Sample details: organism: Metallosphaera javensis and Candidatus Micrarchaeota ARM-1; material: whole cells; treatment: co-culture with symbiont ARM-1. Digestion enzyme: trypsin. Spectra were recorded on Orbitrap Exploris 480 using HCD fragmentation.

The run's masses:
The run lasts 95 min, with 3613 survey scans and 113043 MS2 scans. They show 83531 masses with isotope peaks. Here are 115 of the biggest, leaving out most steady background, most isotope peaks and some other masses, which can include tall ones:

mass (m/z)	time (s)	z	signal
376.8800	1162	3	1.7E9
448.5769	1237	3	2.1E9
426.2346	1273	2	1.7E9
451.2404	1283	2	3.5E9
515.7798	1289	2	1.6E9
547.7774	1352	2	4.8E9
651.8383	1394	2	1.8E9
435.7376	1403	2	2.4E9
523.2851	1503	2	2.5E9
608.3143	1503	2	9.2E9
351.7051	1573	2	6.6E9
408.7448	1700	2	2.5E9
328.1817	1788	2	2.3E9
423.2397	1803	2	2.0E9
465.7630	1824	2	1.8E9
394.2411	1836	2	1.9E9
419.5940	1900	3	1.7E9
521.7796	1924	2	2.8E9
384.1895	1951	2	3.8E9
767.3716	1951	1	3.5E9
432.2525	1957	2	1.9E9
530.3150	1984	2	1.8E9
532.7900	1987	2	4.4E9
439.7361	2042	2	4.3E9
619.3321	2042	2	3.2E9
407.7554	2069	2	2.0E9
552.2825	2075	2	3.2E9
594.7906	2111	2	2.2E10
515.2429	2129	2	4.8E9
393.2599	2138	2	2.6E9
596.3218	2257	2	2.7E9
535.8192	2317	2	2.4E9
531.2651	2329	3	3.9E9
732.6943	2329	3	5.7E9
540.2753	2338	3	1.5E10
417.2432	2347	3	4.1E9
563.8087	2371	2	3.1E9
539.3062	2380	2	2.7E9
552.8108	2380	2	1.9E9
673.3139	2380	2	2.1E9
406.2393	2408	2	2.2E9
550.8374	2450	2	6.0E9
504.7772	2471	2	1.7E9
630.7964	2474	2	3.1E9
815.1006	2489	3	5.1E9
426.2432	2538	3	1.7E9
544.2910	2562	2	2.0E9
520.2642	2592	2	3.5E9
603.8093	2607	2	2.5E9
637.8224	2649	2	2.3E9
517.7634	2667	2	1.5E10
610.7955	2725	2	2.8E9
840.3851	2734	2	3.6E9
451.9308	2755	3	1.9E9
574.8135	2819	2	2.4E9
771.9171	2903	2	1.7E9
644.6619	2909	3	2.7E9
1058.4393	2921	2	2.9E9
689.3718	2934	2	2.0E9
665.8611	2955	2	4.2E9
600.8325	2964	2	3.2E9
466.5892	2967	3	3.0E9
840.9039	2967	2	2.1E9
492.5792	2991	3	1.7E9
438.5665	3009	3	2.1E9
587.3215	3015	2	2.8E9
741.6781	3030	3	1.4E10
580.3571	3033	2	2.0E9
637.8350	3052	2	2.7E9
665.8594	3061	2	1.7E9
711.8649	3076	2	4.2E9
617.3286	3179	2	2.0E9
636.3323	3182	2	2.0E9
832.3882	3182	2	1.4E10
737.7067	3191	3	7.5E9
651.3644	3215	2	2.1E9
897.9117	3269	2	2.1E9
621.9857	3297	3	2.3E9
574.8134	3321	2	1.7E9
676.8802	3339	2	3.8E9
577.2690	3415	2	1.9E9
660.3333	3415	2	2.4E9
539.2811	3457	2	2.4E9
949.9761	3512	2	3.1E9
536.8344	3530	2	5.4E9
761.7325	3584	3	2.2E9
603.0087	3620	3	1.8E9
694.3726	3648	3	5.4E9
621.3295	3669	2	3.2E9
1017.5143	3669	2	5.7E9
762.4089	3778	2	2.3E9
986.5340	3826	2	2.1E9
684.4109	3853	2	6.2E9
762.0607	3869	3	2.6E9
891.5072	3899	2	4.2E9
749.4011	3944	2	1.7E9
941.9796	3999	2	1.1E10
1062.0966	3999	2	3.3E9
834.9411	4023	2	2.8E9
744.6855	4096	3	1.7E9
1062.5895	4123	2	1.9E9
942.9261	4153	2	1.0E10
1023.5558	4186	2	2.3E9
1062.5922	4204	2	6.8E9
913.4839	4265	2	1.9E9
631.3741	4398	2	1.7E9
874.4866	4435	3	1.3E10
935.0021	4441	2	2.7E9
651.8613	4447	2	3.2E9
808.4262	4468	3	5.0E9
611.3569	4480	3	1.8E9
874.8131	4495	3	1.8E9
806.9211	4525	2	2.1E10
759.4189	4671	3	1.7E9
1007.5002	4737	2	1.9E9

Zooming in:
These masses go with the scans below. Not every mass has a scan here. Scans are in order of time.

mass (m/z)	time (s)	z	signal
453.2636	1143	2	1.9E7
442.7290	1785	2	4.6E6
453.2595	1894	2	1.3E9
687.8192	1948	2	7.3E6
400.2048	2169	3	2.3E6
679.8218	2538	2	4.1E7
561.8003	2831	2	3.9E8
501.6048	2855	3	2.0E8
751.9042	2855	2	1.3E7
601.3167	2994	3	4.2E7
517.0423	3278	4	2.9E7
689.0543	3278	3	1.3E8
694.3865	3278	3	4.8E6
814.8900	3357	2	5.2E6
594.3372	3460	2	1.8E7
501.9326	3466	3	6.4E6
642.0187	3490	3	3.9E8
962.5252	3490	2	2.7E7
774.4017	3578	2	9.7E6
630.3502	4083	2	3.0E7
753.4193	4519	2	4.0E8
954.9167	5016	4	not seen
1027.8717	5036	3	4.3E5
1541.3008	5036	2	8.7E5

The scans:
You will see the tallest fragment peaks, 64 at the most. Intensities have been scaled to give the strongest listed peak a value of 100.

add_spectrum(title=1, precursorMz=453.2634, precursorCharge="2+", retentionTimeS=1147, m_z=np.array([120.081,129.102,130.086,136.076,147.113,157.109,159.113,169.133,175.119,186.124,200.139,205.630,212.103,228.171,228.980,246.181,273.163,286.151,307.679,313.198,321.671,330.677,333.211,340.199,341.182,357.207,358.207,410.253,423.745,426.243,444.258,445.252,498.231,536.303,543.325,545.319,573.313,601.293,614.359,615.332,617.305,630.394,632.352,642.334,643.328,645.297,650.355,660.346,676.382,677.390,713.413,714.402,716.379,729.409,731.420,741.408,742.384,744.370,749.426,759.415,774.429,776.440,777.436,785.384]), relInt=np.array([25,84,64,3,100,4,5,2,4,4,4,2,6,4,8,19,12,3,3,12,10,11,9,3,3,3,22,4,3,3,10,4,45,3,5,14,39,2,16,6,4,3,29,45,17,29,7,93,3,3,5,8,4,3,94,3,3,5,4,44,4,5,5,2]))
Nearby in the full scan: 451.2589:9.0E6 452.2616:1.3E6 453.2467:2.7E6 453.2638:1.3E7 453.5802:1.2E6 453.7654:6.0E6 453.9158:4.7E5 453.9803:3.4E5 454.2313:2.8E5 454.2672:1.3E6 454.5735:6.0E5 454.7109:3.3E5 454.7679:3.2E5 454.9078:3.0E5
Interpreted peaks: 147.113 [y1 +K], 246.181 [y2 +V], 333.211 [y3 +S], 650.355 [y6 +GPY], 749.426 [y7 +V], 313.198 [b3 +RVG], 410.253 [b4 +P], 205.630 [b4^2], 573.313 [b5 +Y], 660.346 [b6 +S], 330.677 [b6^2], 759.415 [b7 +V], 129.102 [y1-18], 130.086 [y1-17], 228.171 [y2-18], 731.420 [y7-18], 642.334 [b6-18], 643.328 [b6-17], 321.671 [b6-18^2], 741.408 [b7-18], 742.384 [b7-17], 545.319 [a5], 632.352 [a6], 444.258 [precursor-18^2], 136.076 [Imm-Y]
Leading candidate: RVGPYSVK
Probability correct: 99%

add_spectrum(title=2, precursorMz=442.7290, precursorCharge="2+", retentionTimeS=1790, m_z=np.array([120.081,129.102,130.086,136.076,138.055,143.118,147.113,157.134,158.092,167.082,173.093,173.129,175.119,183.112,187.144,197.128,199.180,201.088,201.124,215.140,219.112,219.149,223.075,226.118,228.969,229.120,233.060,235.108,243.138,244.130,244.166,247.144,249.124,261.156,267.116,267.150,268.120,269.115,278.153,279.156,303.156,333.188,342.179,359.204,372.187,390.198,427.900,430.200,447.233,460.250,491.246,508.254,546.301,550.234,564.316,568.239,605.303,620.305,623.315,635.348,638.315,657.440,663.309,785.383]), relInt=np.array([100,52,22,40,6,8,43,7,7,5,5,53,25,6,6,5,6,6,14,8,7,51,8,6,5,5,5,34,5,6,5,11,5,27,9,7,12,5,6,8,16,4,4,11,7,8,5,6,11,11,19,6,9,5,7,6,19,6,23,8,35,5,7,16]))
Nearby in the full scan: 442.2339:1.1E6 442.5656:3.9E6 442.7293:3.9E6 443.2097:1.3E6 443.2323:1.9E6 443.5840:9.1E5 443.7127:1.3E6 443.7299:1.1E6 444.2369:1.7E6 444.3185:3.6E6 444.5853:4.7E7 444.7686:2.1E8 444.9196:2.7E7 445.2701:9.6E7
Interpreted peaks: 147.113 [y1 +K], 261.156 [y2 +N], 390.198 [y3 +E], 491.246 [y4 +T], 638.315 [y5 +F], 785.383 [y6 +F], 247.144 [b2 +VF], 129.102 [y1-18], 130.086 [y1-17], 244.130 [y2-17], 372.187 [y3-18], 620.305 [y5-18], 219.149 [a2], 120.081 [Imm-F]
Leading candidate: VFFTENK
Probability correct: 99%

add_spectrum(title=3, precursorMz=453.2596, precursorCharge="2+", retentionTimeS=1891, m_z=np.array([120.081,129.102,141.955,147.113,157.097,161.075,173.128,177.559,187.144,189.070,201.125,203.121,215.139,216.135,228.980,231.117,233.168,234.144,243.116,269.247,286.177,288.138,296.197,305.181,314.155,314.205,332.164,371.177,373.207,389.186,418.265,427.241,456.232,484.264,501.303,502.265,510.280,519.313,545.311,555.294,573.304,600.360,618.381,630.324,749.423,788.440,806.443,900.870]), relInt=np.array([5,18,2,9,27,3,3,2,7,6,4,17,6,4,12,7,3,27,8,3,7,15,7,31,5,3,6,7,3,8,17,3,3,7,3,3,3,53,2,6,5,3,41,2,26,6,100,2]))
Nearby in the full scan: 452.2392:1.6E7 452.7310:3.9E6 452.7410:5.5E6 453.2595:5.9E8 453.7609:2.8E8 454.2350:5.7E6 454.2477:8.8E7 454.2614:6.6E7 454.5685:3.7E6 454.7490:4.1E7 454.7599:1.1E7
Interpreted peaks: no ion series assigned
Leading candidate: unknown

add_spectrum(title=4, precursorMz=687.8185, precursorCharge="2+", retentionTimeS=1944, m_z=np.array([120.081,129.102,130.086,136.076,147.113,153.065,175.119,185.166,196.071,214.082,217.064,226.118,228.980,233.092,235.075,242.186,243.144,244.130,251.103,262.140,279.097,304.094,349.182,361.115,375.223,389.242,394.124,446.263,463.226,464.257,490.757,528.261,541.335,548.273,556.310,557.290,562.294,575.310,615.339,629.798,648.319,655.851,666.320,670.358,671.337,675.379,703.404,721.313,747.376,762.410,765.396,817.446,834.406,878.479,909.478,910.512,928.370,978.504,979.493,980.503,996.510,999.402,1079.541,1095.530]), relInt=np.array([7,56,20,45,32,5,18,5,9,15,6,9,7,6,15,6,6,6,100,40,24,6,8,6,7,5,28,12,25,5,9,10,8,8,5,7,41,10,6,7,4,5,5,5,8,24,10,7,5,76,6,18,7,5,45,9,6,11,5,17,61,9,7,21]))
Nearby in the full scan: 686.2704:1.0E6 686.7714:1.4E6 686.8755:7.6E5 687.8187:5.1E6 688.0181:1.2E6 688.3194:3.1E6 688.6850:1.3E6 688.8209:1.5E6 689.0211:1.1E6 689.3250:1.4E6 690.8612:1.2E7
Interpreted peaks: 175.119 [y1 +R], 349.182 [y3 +SS], 463.226 [y4 +N], 562.294 [y5 +V], 675.379 [y6 +I], 762.410 [y7 +S], 909.478 [y8 +F], 996.510 [y9 +S], 978.504 [y9-18], 979.493 [y9-17], 1079.541 [y10-64], 214.082 [b3-18], 361.115 [b4-18], 120.081 [Imm-F]
Leading candidate: GSSM(ox)SFSIVNSSR
Probability correct: 99%

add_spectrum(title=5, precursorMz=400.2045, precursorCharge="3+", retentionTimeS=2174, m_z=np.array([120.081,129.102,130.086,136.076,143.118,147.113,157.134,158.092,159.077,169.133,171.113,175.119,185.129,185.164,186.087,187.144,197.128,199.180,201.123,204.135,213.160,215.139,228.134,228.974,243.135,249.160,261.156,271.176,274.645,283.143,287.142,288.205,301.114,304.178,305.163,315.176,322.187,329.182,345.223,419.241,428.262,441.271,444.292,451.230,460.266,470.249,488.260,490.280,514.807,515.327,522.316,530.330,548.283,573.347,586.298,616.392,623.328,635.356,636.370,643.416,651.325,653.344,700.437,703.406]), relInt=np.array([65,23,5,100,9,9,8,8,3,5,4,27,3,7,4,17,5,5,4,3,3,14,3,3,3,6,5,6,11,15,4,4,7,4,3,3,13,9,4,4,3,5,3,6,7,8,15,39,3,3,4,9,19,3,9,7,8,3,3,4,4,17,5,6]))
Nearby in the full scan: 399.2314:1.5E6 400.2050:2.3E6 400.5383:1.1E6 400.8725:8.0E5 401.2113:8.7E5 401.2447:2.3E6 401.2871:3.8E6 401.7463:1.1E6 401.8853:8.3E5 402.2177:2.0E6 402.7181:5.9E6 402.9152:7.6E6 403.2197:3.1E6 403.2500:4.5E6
Interpreted peaks: 175.119 [y1 +R], 322.187 [y2 +F], 451.230 [y3 +E], 548.283 [y4 +P], 274.645 [y4^2], 304.178 [b2 +RF], 488.260 [b4 +PS], 651.325 [b5 +Y], 158.092 [y1-17], 305.163 [y2-17], 470.249 [b4-18], 460.266 [a4], 623.328 [a5], 120.081 [Imm-F], 136.076 [Imm-Y]
Leading candidate: RFPSYPEFR
Probability correct: 99%

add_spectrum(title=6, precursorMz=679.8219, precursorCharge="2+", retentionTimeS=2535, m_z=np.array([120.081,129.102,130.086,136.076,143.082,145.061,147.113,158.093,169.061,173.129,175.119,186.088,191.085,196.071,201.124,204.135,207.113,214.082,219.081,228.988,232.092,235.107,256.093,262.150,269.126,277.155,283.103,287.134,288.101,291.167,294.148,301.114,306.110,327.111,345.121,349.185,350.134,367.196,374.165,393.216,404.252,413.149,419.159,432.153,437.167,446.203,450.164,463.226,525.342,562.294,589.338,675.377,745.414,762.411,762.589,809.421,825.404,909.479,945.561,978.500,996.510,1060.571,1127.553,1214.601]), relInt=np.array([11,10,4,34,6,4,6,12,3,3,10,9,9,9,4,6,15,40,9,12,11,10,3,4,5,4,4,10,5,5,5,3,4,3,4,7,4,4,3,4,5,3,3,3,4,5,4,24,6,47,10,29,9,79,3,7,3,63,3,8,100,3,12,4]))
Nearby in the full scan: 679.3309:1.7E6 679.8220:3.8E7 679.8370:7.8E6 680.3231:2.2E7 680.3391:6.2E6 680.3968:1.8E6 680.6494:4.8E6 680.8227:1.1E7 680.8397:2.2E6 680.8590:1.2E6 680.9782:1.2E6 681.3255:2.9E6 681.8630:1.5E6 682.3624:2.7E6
Compared with scan 4, this peptide measures about 15.99 Da lighter. Recurring here: scan 4's y1, y3, y4, y5, y6, y7, y8 and y9.
Interpreted peaks: 175.119 [y1 +R], 262.150 [y2 +S], 349.185 [y3 +S], 463.226 [y4 +N], 562.294 [y5 +V], 675.377 [y6 +I], 762.411 [y7 +S], 909.479 [y8 +F], 996.510 [y9 +S], 1127.553 [y10 +M], 145.061 [b2 +GS], 232.092 [b3 +S], 450.164 [b5 +MS], 158.093 [y1-17], 446.203 [y4-17], 978.500 [y9-18], 214.082 [b3-18], 345.121 [b4-18], 432.153 [b5-18], 173.129 [SI-28 internal], 191.085 [SM-28 internal], 201.124 [SI internal], 207.113 [SF-28 internal], 219.081 [SM internal], 235.107 [SF internal], 288.101 [SSM-18 internal], 306.110 [SSM internal], 120.081 [Imm-F]
Leading candidate: GSSMSFSIVNSSR
Probability correct: 99%

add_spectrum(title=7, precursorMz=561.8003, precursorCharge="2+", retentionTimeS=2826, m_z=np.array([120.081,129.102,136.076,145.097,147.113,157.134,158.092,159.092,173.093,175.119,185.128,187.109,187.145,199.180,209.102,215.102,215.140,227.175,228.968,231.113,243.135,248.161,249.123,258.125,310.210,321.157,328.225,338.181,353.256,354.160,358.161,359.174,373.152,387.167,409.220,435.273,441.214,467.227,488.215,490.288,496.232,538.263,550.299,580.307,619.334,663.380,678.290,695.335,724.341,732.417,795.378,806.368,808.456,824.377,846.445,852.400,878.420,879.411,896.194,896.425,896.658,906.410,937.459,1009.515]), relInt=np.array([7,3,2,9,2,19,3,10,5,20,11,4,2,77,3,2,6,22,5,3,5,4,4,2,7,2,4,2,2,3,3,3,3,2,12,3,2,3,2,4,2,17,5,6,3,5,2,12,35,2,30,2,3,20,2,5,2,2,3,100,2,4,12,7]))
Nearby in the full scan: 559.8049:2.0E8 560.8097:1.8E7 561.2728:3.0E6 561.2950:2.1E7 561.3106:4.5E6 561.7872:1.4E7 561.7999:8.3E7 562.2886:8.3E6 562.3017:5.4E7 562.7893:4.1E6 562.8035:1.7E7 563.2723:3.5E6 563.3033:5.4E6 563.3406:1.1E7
Interpreted peaks: no ion series assigned
Leading candidate: none found

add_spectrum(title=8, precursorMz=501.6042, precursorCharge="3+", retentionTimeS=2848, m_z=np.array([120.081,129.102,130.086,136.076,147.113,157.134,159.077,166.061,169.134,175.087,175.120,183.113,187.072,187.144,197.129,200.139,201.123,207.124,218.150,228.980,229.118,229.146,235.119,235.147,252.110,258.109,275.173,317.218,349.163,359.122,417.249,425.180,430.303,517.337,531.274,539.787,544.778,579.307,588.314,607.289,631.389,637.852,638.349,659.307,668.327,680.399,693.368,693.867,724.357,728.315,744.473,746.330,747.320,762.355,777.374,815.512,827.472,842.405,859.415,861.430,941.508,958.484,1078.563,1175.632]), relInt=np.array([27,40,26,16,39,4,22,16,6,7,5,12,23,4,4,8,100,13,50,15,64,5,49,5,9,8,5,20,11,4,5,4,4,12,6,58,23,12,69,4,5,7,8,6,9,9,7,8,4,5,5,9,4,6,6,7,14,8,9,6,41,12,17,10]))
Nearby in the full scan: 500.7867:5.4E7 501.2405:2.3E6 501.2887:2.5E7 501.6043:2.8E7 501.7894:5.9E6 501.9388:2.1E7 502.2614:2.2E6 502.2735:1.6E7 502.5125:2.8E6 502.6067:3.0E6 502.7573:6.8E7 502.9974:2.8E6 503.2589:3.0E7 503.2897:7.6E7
Interpreted peaks: 147.113 [y1 +K], 218.150 [y2 +A], 317.218 [y3 +V], 430.303 [y4 +I], 517.337 [y5 +S], 680.399 [y6 +Y], 827.472 [y7 +F], 941.508 [y8 +N], 1078.563 [y9 +H], 539.787 [y9^2], 1175.632 [y10 +P], 588.314 [y10^2], 637.852 [y11^2 +V], 229.118 [b2 +VE], 129.102 [y1-18], 130.086 [y1-17], 200.139 [y2-18], 531.274 [y9-17^2], 579.307 [y10-18^2], 693.368 [y12-18^2], 659.307 [b6-17], 201.123 [a2], 169.134 [VP-28 internal], 197.129 [VP internal], 207.124 [PH-28 internal], 235.119 [PH internal], 252.110 [HN internal], 349.163 [PHN internal], 425.180 [NFY internal], 746.330 [PHNFYS internal], 120.081 [Imm-F], 136.076 [Imm-Y], 638.349 [y11^2+i], 693.867 [y12-18^2+i]
Leading candidate: VEVPHNFYSIVAK
Probability correct: 99%

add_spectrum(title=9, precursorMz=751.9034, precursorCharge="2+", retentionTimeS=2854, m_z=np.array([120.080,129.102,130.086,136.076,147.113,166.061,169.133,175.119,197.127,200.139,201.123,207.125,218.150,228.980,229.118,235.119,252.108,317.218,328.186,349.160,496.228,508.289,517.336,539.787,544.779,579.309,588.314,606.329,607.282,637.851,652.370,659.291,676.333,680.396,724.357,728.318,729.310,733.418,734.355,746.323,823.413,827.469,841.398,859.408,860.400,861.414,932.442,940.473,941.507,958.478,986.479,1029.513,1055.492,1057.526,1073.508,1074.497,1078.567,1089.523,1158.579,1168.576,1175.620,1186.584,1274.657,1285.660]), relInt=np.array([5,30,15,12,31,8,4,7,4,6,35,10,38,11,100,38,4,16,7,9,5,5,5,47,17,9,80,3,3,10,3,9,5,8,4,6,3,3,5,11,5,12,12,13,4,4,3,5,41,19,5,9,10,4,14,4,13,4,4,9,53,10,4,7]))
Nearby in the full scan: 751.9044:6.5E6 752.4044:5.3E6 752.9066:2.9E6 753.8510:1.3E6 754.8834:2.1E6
The same neutral mass as scan 8, at another charge and at about the same time. The peaks in common include scan 8's y6, y7, y8, y9, y9^2, y10, y10^2 and y11^2.
Interpreted peaks: 147.113 [y1 +K], 218.150 [y2 +A], 317.218 [y3 +V], 517.336 [y5 +SI], 680.396 [y6 +Y], 827.469 [y7 +F], 941.507 [y8 +N], 1078.567 [y9 +H], 539.787 [y9^2], 1175.620 [y10 +P], 588.314 [y10^2], 637.851 [y11^2 +V], 229.118 [b2 +VE], 328.186 [b3 +V], 676.333 [b6 +PHN], 823.413 [b7 +F], 986.479 [b8 +Y], 1073.508 [b9 +S], 1186.584 [b10 +I], 1285.660 [b11 +V], 129.102 [y1-18], 130.086 [y1-17], 200.139 [y2-18], 1158.579 [y10-17], 579.309 [y10-18^2], 1055.492 [b9-18], 1168.576 [b10-18], 201.123 [a2], 958.478 [a8], 169.133 [VP-28 internal], 197.127 [VP internal], 207.125 [PH-28 internal], 235.119 [PH internal], 252.108 [HN internal], 349.160 [PHN internal], 496.228 [PHNF internal], 659.291 [PHNFY internal], 746.323 [PHNFYS internal], 120.080 [Imm-F], 136.076 [Imm-Y]
Leading candidate: VEVPHNFYSIVAK
Probability correct: 99%

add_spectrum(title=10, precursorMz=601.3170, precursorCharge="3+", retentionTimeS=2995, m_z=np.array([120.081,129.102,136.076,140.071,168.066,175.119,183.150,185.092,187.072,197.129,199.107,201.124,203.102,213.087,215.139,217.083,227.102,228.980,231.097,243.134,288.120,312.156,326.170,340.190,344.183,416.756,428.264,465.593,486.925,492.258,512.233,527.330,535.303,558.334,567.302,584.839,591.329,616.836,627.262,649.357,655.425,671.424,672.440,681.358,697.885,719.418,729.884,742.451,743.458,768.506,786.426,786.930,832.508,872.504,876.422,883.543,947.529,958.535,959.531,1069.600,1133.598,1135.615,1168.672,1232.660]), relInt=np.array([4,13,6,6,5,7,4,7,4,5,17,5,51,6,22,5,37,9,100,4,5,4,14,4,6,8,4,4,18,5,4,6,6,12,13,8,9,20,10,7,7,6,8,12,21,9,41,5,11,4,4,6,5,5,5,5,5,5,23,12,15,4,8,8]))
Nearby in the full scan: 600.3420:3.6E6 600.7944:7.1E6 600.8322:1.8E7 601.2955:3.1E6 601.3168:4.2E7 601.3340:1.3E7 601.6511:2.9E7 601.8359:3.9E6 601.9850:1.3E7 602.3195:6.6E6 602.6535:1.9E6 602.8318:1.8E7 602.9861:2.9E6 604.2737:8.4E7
Interpreted peaks: 175.119 [y1 +R], 492.258 [y4 +M(ox)GL], 591.329 [y5 +V], 719.418 [y6 +K], 832.508 [y7 +I], 416.756 [y7^2], 947.529 [y8 +D], 1133.598 [y10 +GE], 567.302 [y10^2], 1232.660 [y11 +V], 616.836 [y11^2], 681.358 [y12^2 +E], 729.884 [y13^2 +P], 486.925 [y13^3], 786.426 [y14^2 +L], 231.097 [b2 +TE], 344.183 [b3 +L], 428.264 [y4-64], 527.330 [y5-64], 655.425 [y6-64], 768.506 [y7-64], 1069.600 [y10-64], 535.303 [y10-64^2], 1168.672 [y11-64], 584.839 [y11-64^2], 649.357 [y12-64^2], 697.885 [y13-64^2], 213.087 [b2-18], 326.170 [b3-18], 203.102 [a2], 187.072 [GE internal], 199.107 [PE-28 internal], 215.139 [EL-28 internal], 227.102 [PE internal], 243.134 [EL internal], 512.233 [PEVGE internal], 627.262 [PEVGED internal], 786.930 [y14^2+i]
Leading candidate: TELPEVGEDIKVM(ox)GLR
Probability correct: 99%

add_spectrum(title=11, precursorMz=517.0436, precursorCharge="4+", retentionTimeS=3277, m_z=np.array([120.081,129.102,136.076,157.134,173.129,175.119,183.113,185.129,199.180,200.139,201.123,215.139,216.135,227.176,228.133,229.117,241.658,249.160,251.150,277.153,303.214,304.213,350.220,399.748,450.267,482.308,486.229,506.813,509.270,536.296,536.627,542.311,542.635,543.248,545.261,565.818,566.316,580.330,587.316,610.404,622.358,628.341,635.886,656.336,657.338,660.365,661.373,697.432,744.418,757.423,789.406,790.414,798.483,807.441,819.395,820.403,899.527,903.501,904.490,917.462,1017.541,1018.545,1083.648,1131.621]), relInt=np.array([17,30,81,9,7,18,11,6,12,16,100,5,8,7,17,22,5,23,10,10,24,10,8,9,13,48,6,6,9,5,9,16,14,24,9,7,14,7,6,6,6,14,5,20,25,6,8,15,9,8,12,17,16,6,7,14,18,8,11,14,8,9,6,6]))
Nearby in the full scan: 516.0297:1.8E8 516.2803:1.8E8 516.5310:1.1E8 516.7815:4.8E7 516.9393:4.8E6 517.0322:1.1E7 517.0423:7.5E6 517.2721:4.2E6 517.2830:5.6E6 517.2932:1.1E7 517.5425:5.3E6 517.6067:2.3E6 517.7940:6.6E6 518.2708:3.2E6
Interpreted peaks: 175.119 [y1 +R], 482.308 [y4 +PPL], 241.658 [y4^2], 610.404 [y5 +K], 697.432 [y6 +S], 798.483 [y7 +T], 399.748 [y7^2], 899.527 [y8 +T], 450.267 [y8^2], 506.813 [y9^2 +L], 1083.648 [y10 +A], 744.418 [y14^2], 229.117 [b2 +DL], 201.123 [a2], 350.220 [VLH internal]
Leading candidate: DLVLHSMSVALTTSKPPLR
Probability correct: 99%

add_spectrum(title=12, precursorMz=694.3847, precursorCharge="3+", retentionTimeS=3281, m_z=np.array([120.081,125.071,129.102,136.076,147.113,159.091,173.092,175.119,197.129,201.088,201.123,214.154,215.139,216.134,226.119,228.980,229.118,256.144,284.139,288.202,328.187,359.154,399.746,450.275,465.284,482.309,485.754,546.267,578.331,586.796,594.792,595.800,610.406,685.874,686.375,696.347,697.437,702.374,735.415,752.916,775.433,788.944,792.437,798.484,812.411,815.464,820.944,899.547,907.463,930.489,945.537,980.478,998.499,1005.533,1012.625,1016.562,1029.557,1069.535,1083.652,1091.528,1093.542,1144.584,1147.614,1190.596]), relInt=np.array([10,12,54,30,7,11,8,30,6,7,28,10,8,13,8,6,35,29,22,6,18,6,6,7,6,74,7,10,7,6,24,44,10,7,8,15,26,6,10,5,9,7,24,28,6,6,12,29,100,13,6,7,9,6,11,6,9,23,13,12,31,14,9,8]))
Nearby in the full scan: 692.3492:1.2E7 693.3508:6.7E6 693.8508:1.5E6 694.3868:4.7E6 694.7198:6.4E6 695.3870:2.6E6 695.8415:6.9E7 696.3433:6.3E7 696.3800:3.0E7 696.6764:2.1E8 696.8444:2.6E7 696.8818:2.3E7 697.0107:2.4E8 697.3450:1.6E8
Against scan 11, the neutral mass is about 15.99 Da heavier. The peaks in common include scan 11's y1, y4, y5, y6, y7, y7^2, y8^2 and y10.
Interpreted peaks: 175.119 [y1 +R], 288.202 [y2 +L], 482.309 [y4 +PP], 610.406 [y5 +K], 697.437 [y6 +S], 798.484 [y7 +T], 399.746 [y7^2], 450.275 [y8^2 +T], 1012.625 [y9 +L], 1083.652 [y10 +A], 820.944 [y15^2], 229.118 [b2 +DL], 328.187 [b3 +V], 578.331 [b5 +LH], 998.499 [b9], 1069.535 [b10 +A], 465.284 [y4-17], 788.944 [y15-64^2], 980.478 [b9-18], 1005.533 [b10-64], 201.123 [a2]
Leading candidate: DLVLHSM(ox)SVALTTSKPPLR
Probability correct: 99%

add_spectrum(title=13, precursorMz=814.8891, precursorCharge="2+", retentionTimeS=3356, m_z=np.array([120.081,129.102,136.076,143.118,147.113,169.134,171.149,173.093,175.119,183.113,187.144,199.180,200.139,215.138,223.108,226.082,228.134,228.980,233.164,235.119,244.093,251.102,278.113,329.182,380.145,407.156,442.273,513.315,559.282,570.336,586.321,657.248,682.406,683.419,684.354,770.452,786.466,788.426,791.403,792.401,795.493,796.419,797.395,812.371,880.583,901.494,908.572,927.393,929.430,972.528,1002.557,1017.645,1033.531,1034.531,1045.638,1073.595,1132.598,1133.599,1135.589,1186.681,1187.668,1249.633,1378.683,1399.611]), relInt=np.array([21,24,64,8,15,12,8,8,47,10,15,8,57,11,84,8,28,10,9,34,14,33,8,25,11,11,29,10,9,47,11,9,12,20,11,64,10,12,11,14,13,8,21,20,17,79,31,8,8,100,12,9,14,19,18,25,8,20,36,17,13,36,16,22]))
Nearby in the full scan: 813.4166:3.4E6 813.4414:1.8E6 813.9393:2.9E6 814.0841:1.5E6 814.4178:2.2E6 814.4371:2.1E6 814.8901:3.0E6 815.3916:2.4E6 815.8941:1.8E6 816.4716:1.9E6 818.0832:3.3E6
Interpreted peaks: 175.119 [y1 +R], 442.273 [y4 +GPL], 513.315 [y5 +A], 570.336 [y6 +G], 683.419 [y7 +L], 770.452 [y8 +S], 901.494 [y9 +M], 972.528 [y10 +A], 1135.589 [y11 +Y], 1249.633 [y12 +N], 1378.683 [y13 +E], 251.102 [b2 +SY], 380.145 [b3 +E], 657.248 [b5 +NY], 223.108 [a2], 226.082 [EN-18 internal], 244.093 [EN internal], 278.113 [NY internal], 329.182 [SLGA internal], 407.156 [YEN internal], 136.076 [Imm-Y]
Leading candidate: SYENYAMSLGAGPLR
Probability correct: 99%

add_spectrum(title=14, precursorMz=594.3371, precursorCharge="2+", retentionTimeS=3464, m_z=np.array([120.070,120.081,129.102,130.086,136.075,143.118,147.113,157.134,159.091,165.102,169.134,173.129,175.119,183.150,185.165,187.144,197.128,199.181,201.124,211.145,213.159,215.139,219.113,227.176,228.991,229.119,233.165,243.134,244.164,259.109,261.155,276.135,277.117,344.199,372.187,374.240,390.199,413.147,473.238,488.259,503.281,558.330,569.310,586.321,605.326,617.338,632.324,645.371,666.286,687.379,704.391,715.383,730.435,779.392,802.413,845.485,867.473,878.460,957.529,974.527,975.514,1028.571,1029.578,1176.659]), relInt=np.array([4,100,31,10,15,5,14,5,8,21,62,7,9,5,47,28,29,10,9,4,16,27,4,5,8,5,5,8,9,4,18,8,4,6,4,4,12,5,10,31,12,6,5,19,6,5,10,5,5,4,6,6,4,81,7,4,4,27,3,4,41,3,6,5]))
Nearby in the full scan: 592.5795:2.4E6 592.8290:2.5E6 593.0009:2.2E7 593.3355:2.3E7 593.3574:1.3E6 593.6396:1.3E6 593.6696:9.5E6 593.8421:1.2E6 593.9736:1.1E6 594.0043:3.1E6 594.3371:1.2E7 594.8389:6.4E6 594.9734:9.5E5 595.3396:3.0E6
Interpreted peaks: 147.113 [y1 +K], 261.155 [y3 +GG], 390.199 [y4 +E], 503.281 [y5 +L], 632.324 [y6 +E], 779.392 [y7 +F], 878.460 [y8 +V], 975.514 [y9 +P], 488.259 [y9^2], 213.159 [b2 +VL], 129.102 [y1-18], 130.086 [y1-17], 372.187 [y4-18], 185.165 [a2], 169.134 [PV-28 internal], 183.150 [LP-28 internal], 197.128 [PV internal], 211.145 [LP internal], 215.139 [EL-28 internal], 243.134 [EL internal], 259.109 [FE-18 internal], 277.117 [FE internal], 344.199 [PVF internal], 473.238 [PVFE internal], 586.321 [PVFEL internal], 120.081 [Imm-F]
Leading candidate: VLPVFELEGGK
Probability correct: 99%

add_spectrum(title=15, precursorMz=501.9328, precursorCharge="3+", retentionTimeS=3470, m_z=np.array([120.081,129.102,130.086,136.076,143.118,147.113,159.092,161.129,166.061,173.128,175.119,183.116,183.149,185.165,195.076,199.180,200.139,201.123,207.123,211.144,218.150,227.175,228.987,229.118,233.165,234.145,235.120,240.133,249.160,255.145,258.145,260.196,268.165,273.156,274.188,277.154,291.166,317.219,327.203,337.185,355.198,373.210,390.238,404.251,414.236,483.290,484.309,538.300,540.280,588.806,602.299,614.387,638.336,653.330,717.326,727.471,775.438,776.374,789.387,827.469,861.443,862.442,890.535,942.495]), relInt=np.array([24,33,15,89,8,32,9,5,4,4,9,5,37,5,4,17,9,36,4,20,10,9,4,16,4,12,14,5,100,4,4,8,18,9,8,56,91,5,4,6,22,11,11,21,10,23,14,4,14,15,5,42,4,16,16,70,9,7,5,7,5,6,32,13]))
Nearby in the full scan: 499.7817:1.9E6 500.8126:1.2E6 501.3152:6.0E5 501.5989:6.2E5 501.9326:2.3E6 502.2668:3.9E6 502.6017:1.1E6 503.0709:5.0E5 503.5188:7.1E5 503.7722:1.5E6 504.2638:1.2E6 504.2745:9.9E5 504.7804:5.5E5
Relative to scan 9, the neutral mass is about 0.98 Da heavier. Shared peaks include that scan's b2, y1, y2, y3 and y7. Shifted by that mass, divided by the ion's charge: scan 9's y8 to 942.495, y9^2 to 540.280, y10^2 to 588.806, y11^2 to 638.336.
Interpreted peaks: 147.113 [y1 +K], 218.150 [y2 +A], 317.219 [y3 +V], 827.469 [y7], 414.236 [y7^2], 942.495 [y8 +N(deam)], 540.280 [y9^2 +H], 588.806 [y10^2 +P], 638.336 [y11^2 +V], 229.118 [b2 +VE], 129.102 [y1-18], 130.086 [y1-17], 200.139 [y2-18], 201.123 [a2], 120.081 [Imm-F], 136.076 [Imm-Y]
Leading candidate: VEVPHN(deam)FYSIVAK
Probability correct: 98%

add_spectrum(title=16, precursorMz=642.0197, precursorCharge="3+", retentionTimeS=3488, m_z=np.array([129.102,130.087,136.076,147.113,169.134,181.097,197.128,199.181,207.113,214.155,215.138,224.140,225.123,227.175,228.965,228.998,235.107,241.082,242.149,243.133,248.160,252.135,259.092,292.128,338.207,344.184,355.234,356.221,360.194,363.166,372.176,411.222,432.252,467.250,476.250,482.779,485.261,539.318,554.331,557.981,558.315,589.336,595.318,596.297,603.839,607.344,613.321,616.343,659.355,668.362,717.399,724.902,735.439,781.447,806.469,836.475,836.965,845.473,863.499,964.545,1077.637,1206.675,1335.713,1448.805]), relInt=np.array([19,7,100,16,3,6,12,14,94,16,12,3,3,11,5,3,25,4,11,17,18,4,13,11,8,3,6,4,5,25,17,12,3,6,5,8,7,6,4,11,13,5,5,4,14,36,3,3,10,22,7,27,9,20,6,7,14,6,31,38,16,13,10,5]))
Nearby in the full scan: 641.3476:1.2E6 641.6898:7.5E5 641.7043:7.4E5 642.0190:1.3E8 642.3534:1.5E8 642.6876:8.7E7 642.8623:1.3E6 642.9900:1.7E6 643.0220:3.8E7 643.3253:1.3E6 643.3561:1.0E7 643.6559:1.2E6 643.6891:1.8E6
Interpreted peaks: no ion series assigned
Leading candidate: not identified

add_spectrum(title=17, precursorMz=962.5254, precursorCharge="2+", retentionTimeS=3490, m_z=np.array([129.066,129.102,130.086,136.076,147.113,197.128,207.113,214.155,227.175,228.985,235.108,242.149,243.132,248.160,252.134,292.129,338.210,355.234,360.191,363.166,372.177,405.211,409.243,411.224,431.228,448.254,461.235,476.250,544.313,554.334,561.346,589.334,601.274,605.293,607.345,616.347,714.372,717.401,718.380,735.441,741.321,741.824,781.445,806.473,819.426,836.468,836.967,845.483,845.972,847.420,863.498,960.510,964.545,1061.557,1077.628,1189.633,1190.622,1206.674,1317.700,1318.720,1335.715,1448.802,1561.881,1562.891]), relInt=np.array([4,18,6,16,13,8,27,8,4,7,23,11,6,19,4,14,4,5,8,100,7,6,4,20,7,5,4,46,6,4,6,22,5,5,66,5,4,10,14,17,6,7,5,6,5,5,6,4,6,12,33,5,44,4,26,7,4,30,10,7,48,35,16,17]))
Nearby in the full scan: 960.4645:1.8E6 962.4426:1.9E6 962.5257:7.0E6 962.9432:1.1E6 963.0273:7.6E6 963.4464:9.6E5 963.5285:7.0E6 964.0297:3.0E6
Interpreted peaks: no ion series assigned
Leading candidate: no reliable match

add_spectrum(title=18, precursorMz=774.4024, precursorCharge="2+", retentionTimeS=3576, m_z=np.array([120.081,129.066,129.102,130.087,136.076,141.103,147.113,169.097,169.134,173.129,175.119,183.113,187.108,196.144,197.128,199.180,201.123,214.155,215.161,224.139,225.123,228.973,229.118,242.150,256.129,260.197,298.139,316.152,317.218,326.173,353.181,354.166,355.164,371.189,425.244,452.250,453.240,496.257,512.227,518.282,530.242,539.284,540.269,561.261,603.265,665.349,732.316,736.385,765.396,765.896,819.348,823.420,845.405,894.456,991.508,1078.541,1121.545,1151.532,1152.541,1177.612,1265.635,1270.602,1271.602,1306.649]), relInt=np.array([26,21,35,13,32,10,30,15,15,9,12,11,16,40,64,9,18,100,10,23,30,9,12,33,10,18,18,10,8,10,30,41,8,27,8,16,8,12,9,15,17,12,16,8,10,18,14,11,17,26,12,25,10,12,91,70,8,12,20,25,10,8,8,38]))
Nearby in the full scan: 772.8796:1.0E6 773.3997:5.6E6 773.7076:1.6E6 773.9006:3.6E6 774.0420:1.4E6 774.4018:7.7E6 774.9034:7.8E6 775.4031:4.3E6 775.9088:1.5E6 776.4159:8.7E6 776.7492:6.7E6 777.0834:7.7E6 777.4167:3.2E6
Interpreted peaks: 147.113 [y1 +K], 260.197 [y2 +L], 518.282 [y4 +EE], 665.349 [y5 +F], 736.385 [y6 +A], 823.420 [y7 +S], 894.456 [y8 +A], 991.508 [y9 +P], 496.257 [y9^2], 1078.541 [y10 +S], 1177.612 [y11 +V], 1306.649 [y12 +E], 242.150 [b2 +QI], 371.189 [b3 +E], 129.102 [y1-18], 130.087 [y1-17], 224.139 [b2-18], 225.123 [b2-17], 353.181 [b3-18], 354.166 [b3-17], 452.250 [b4-18], 539.284 [b5-18], 540.269 [b5-17], 1270.602 [b12-18], 214.155 [a2], 765.396 [precursor-18^2], 141.103 [PA-28 internal], 169.097 [PA internal], 187.108 [VS internal], 201.123 [EV-28 internal], 229.118 [EV internal], 256.129 [SPA internal], 298.139 [EVS-18 internal], 316.152 [EVS internal], 120.081 [Imm-F], 765.896 [precursor-18^2+i], 1271.602 [b12-18+i]
Leading candidate: QIEVSPASAFEELK
Probability correct: 99%

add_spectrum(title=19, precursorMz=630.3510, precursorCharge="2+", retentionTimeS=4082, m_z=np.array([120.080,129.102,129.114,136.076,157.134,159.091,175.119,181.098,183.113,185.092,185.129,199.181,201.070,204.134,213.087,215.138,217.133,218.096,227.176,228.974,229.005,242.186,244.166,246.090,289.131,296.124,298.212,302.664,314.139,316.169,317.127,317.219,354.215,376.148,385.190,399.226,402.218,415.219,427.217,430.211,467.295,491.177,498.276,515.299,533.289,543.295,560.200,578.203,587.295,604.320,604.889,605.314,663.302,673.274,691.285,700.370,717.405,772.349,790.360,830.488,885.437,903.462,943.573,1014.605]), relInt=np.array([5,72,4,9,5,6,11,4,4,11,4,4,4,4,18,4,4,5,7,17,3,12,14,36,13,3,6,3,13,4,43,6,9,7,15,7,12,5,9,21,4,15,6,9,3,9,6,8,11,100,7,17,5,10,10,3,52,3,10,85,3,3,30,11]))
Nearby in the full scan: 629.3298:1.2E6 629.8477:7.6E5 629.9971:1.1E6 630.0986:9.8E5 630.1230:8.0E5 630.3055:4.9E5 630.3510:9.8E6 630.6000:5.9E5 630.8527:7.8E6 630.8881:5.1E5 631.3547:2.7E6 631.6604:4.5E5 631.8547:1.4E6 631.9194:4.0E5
Interpreted peaks: 175.119 [y1 +R], 604.320 [y5], 717.405 [y6 +L], 830.488 [y7 +L], 943.573 [y8 +I], 1014.605 [y9 +A], 246.090 [b3 +GGM], 317.127 [b4 +A], 430.211 [b5 +I], 543.295 [b6 +L], 587.295 [y5-17], 700.370 [y6-17], 218.096 [a3], 289.131 [a4], 402.218 [a5], 515.299 [a6], 157.134 [AI-28 internal], 185.129 [AI internal], 199.181 [IL-28 internal], 227.176 [IL internal], 298.212 [AIL internal], 316.169 [MAI internal], 120.080 [Imm-F], 129.114 [Imm-R]
Leading candidate: GGMAILLPFANR
Probability correct: 50%
Could also be: GGMAILIPFANR (confidence 50%)

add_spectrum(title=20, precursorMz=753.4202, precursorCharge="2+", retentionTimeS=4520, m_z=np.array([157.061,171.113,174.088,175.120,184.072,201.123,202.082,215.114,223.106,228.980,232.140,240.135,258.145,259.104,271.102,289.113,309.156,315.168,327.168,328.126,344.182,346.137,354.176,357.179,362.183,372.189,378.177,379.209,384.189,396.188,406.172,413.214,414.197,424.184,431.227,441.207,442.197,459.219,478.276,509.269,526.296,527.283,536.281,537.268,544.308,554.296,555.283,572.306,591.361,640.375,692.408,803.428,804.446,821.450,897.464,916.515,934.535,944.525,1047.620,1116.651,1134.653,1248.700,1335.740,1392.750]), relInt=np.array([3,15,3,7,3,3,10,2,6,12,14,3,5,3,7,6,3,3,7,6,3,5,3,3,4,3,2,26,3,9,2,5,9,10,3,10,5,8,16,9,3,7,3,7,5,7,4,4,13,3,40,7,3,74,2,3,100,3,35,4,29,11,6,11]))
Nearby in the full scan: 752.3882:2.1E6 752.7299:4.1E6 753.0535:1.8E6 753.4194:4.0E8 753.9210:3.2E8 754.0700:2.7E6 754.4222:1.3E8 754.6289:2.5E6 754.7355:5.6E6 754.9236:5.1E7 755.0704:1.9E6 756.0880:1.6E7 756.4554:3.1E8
Interpreted peaks: 175.120 [y1 +R], 232.140 [y2 +G], 379.209 [y3 +F], 478.276 [y4 +V], 591.361 [y5 +L], 692.408 [y6 +T], 821.450 [y7 +E], 934.535 [y8 +L], 1047.620 [y9 +L], 1134.653 [y10 +S], 1248.700 [y11 +N], 1392.750 [y13 +GS], 171.113 [b2 +LG], 258.145 [b3 +S], 372.189 [b4 +N], 459.219 [b5 +S], 572.306 [b6 +L], 215.114 [y2-17], 362.183 [y3-17], 1116.651 [y10-18], 240.135 [b3-18], 354.176 [b4-18], 441.207 [b5-18], 442.197 [b5-17], 554.296 [b6-18], 897.464 [b9-18], 431.227 [a5], 544.308 [a6], 174.088 [SN-28 internal], 184.072 [SN-18 internal], 201.123 [SL internal], 202.082 [SN internal], 259.104 [GSN internal], 271.102 [SNS-18 internal], 289.113 [SNS internal], 315.168 [NSL internal], 344.182 [LET internal], 346.137 [GSNS internal]
Leading candidate: LGSNSLLETLVFGR
Probability correct: 99%

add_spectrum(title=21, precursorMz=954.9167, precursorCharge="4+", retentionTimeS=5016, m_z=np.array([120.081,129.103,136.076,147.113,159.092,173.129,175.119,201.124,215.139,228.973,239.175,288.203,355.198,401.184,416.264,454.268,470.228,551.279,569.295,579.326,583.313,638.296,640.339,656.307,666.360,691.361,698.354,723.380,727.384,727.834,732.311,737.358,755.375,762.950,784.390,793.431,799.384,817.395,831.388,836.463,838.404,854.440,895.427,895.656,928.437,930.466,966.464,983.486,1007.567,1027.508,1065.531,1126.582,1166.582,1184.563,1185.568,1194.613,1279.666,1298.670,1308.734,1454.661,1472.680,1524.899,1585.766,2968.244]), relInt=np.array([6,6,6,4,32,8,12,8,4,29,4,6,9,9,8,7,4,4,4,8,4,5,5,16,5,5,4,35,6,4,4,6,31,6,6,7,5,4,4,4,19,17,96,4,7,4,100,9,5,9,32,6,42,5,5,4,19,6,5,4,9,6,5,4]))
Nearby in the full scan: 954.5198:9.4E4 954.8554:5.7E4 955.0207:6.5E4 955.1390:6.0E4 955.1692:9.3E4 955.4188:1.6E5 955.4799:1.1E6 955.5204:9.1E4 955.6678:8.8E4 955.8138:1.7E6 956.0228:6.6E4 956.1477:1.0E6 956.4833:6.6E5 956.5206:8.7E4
Interpreted peaks: no ion series assigned
Leading candidate: no reliable match

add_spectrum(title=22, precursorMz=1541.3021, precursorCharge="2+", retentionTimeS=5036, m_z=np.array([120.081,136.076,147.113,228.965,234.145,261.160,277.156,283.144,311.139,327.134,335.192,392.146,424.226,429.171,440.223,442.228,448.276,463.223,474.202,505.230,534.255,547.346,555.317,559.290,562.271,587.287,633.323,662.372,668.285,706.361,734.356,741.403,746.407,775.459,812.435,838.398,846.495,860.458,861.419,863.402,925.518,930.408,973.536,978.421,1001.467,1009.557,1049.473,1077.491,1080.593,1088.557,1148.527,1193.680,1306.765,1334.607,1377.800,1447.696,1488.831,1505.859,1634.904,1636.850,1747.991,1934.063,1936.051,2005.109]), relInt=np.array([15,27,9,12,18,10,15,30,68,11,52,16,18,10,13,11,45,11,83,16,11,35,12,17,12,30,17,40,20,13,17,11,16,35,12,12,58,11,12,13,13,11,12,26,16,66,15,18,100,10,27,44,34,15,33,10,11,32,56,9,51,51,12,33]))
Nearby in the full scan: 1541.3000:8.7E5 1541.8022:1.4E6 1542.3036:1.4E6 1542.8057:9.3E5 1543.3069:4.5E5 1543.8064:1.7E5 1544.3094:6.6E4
Interpreted peaks: 147.113 [y1 +K], 234.145 [y2 +S], 335.192 [y3 +T], 448.276 [y4 +I], 547.346 [y5 +V], 662.372 [y6 +D], 775.459 [y7 +L], 846.495 [y8 +A], 1009.557 [y9 +Y], 1080.593 [y10 +A], 1193.680 [y11 +I], 1306.765 [y12 +L], 1377.800 [y13 +A], 1505.859 [y14 +Q], 1634.904 [y15 +E], 1747.991 [y16 +L], 1934.063 [y17 +W], 2005.109 [y18 +A], 311.139 [b2 +FY], 474.202 [b3 +Y], 587.287 [b4 +L], 734.356 [b5 +F], 863.402 [b6 +E], 978.421 [b7 +D], 1077.491 [b8 +V], 1148.527 [b9 +A], 1334.607 [b10 +W], 1447.696 [b11 +L], 1488.831 [y14-17], 283.144 [a2], 559.290 [a4], 706.361 [a5], 261.160 [LF internal], 277.156 [YL internal], 327.134 [YY internal], 392.146 [FED internal], 424.226 [YLF internal], 442.228 [LEQA internal], 463.223 [YALD internal], 505.230 [LFED internal], 120.081 [Imm-F], 136.076 [Imm-Y]
Leading candidate: FYYLFEDVAWLEQALIAYALDVITSK
Probability correct: 99%

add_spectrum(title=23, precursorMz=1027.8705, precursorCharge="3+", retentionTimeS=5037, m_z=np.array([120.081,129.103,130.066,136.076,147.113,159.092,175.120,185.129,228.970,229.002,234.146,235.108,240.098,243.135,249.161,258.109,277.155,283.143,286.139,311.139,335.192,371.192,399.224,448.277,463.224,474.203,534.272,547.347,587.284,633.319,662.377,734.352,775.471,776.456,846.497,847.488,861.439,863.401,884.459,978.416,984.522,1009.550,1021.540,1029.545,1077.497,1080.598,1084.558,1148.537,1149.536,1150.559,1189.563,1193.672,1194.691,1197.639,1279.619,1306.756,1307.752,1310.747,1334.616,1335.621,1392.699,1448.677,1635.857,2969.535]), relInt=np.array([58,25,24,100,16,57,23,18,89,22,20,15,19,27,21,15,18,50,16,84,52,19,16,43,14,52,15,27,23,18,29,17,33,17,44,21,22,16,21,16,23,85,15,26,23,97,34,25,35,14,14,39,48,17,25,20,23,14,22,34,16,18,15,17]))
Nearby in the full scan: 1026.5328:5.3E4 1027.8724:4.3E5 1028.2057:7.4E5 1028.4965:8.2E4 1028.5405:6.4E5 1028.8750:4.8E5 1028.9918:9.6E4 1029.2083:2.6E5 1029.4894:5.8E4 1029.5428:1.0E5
The same neutral mass as scan 22, in a different charge state and at about the same time. Shared peaks include scan 22's y5, y6, y7, y8, y9, y10, y11 and y12.
Interpreted peaks: 147.113 [y1 +K], 234.146 [y2 +S], 335.192 [y3 +T], 448.277 [y4 +I], 547.347 [y5 +V], 662.377 [y6 +D], 775.471 [y7 +L], 846.497 [y8 +A], 1009.550 [y9 +Y], 1080.598 [y10 +A], 1193.672 [y11 +I], 1306.756 [y12 +L], 311.139 [b2 +FY], 474.203 [b3 +Y], 587.284 [b4 +L], 734.352 [b5 +F], 863.401 [b6 +E], 978.416 [b7 +D], 1077.497 [b8 +V], 1148.537 [b9 +A], 1334.616 [b10 +W], 129.103 [y1-18], 159.092 [y3-18^2], 283.143 [a2], 185.129 [AL internal], 235.108 [AY internal], 240.098 [EQ-18 internal], 243.135 [LE internal], 249.161 [YL-28 internal], 258.109 [EQ internal], 277.155 [YL internal], 286.139 [DVA internal], 371.192 [LEQ internal], 399.224 [ALDV internal], 120.081 [Imm-F], 136.076 [Imm-Y], 1149.536 [b9+i], 1307.752 [y12+i], 1335.621 [b10+i]
Leading candidate: FYYLFEDVAWLEQALIAYALDVITSK
Probability correct: 99%

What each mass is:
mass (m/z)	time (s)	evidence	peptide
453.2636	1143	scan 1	RVGPYSVK
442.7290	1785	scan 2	VFFTENK
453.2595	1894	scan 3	no label
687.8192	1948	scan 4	GSSM(ox)SFSIVNSSR
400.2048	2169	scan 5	RFPSYPEFR
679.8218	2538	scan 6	GSSMSFSIVNSSR
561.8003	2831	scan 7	no label
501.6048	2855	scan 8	VEVPHNFYSIVAK
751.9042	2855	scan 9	VEVPHNFYSIVAK
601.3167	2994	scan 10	TELPEVGEDIKVM(ox)GLR
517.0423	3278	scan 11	DLVLHSMSVALTTSKPPLR
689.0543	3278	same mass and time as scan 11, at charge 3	DLVLHSMSVALTTSKPPLR
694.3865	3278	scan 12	DLVLHSM(ox)SVALTTSKPPLR
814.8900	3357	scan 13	SYENYAMSLGAGPLR
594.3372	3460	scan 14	VLPVFELEGGK
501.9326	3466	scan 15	VEVPHN(deam)FYSIVAK
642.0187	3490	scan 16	no label
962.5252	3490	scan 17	no label
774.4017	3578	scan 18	QIEVSPASAFEELK
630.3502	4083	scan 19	GGMAILLPFANR (I or L uncertain)
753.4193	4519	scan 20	LGSNSLLETLVFGR
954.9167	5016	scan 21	no label
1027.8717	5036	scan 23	FYYLFEDVAWLEQALIAYALDVITSK
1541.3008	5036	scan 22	FYYLFEDVAWLEQALIAYALDVITSK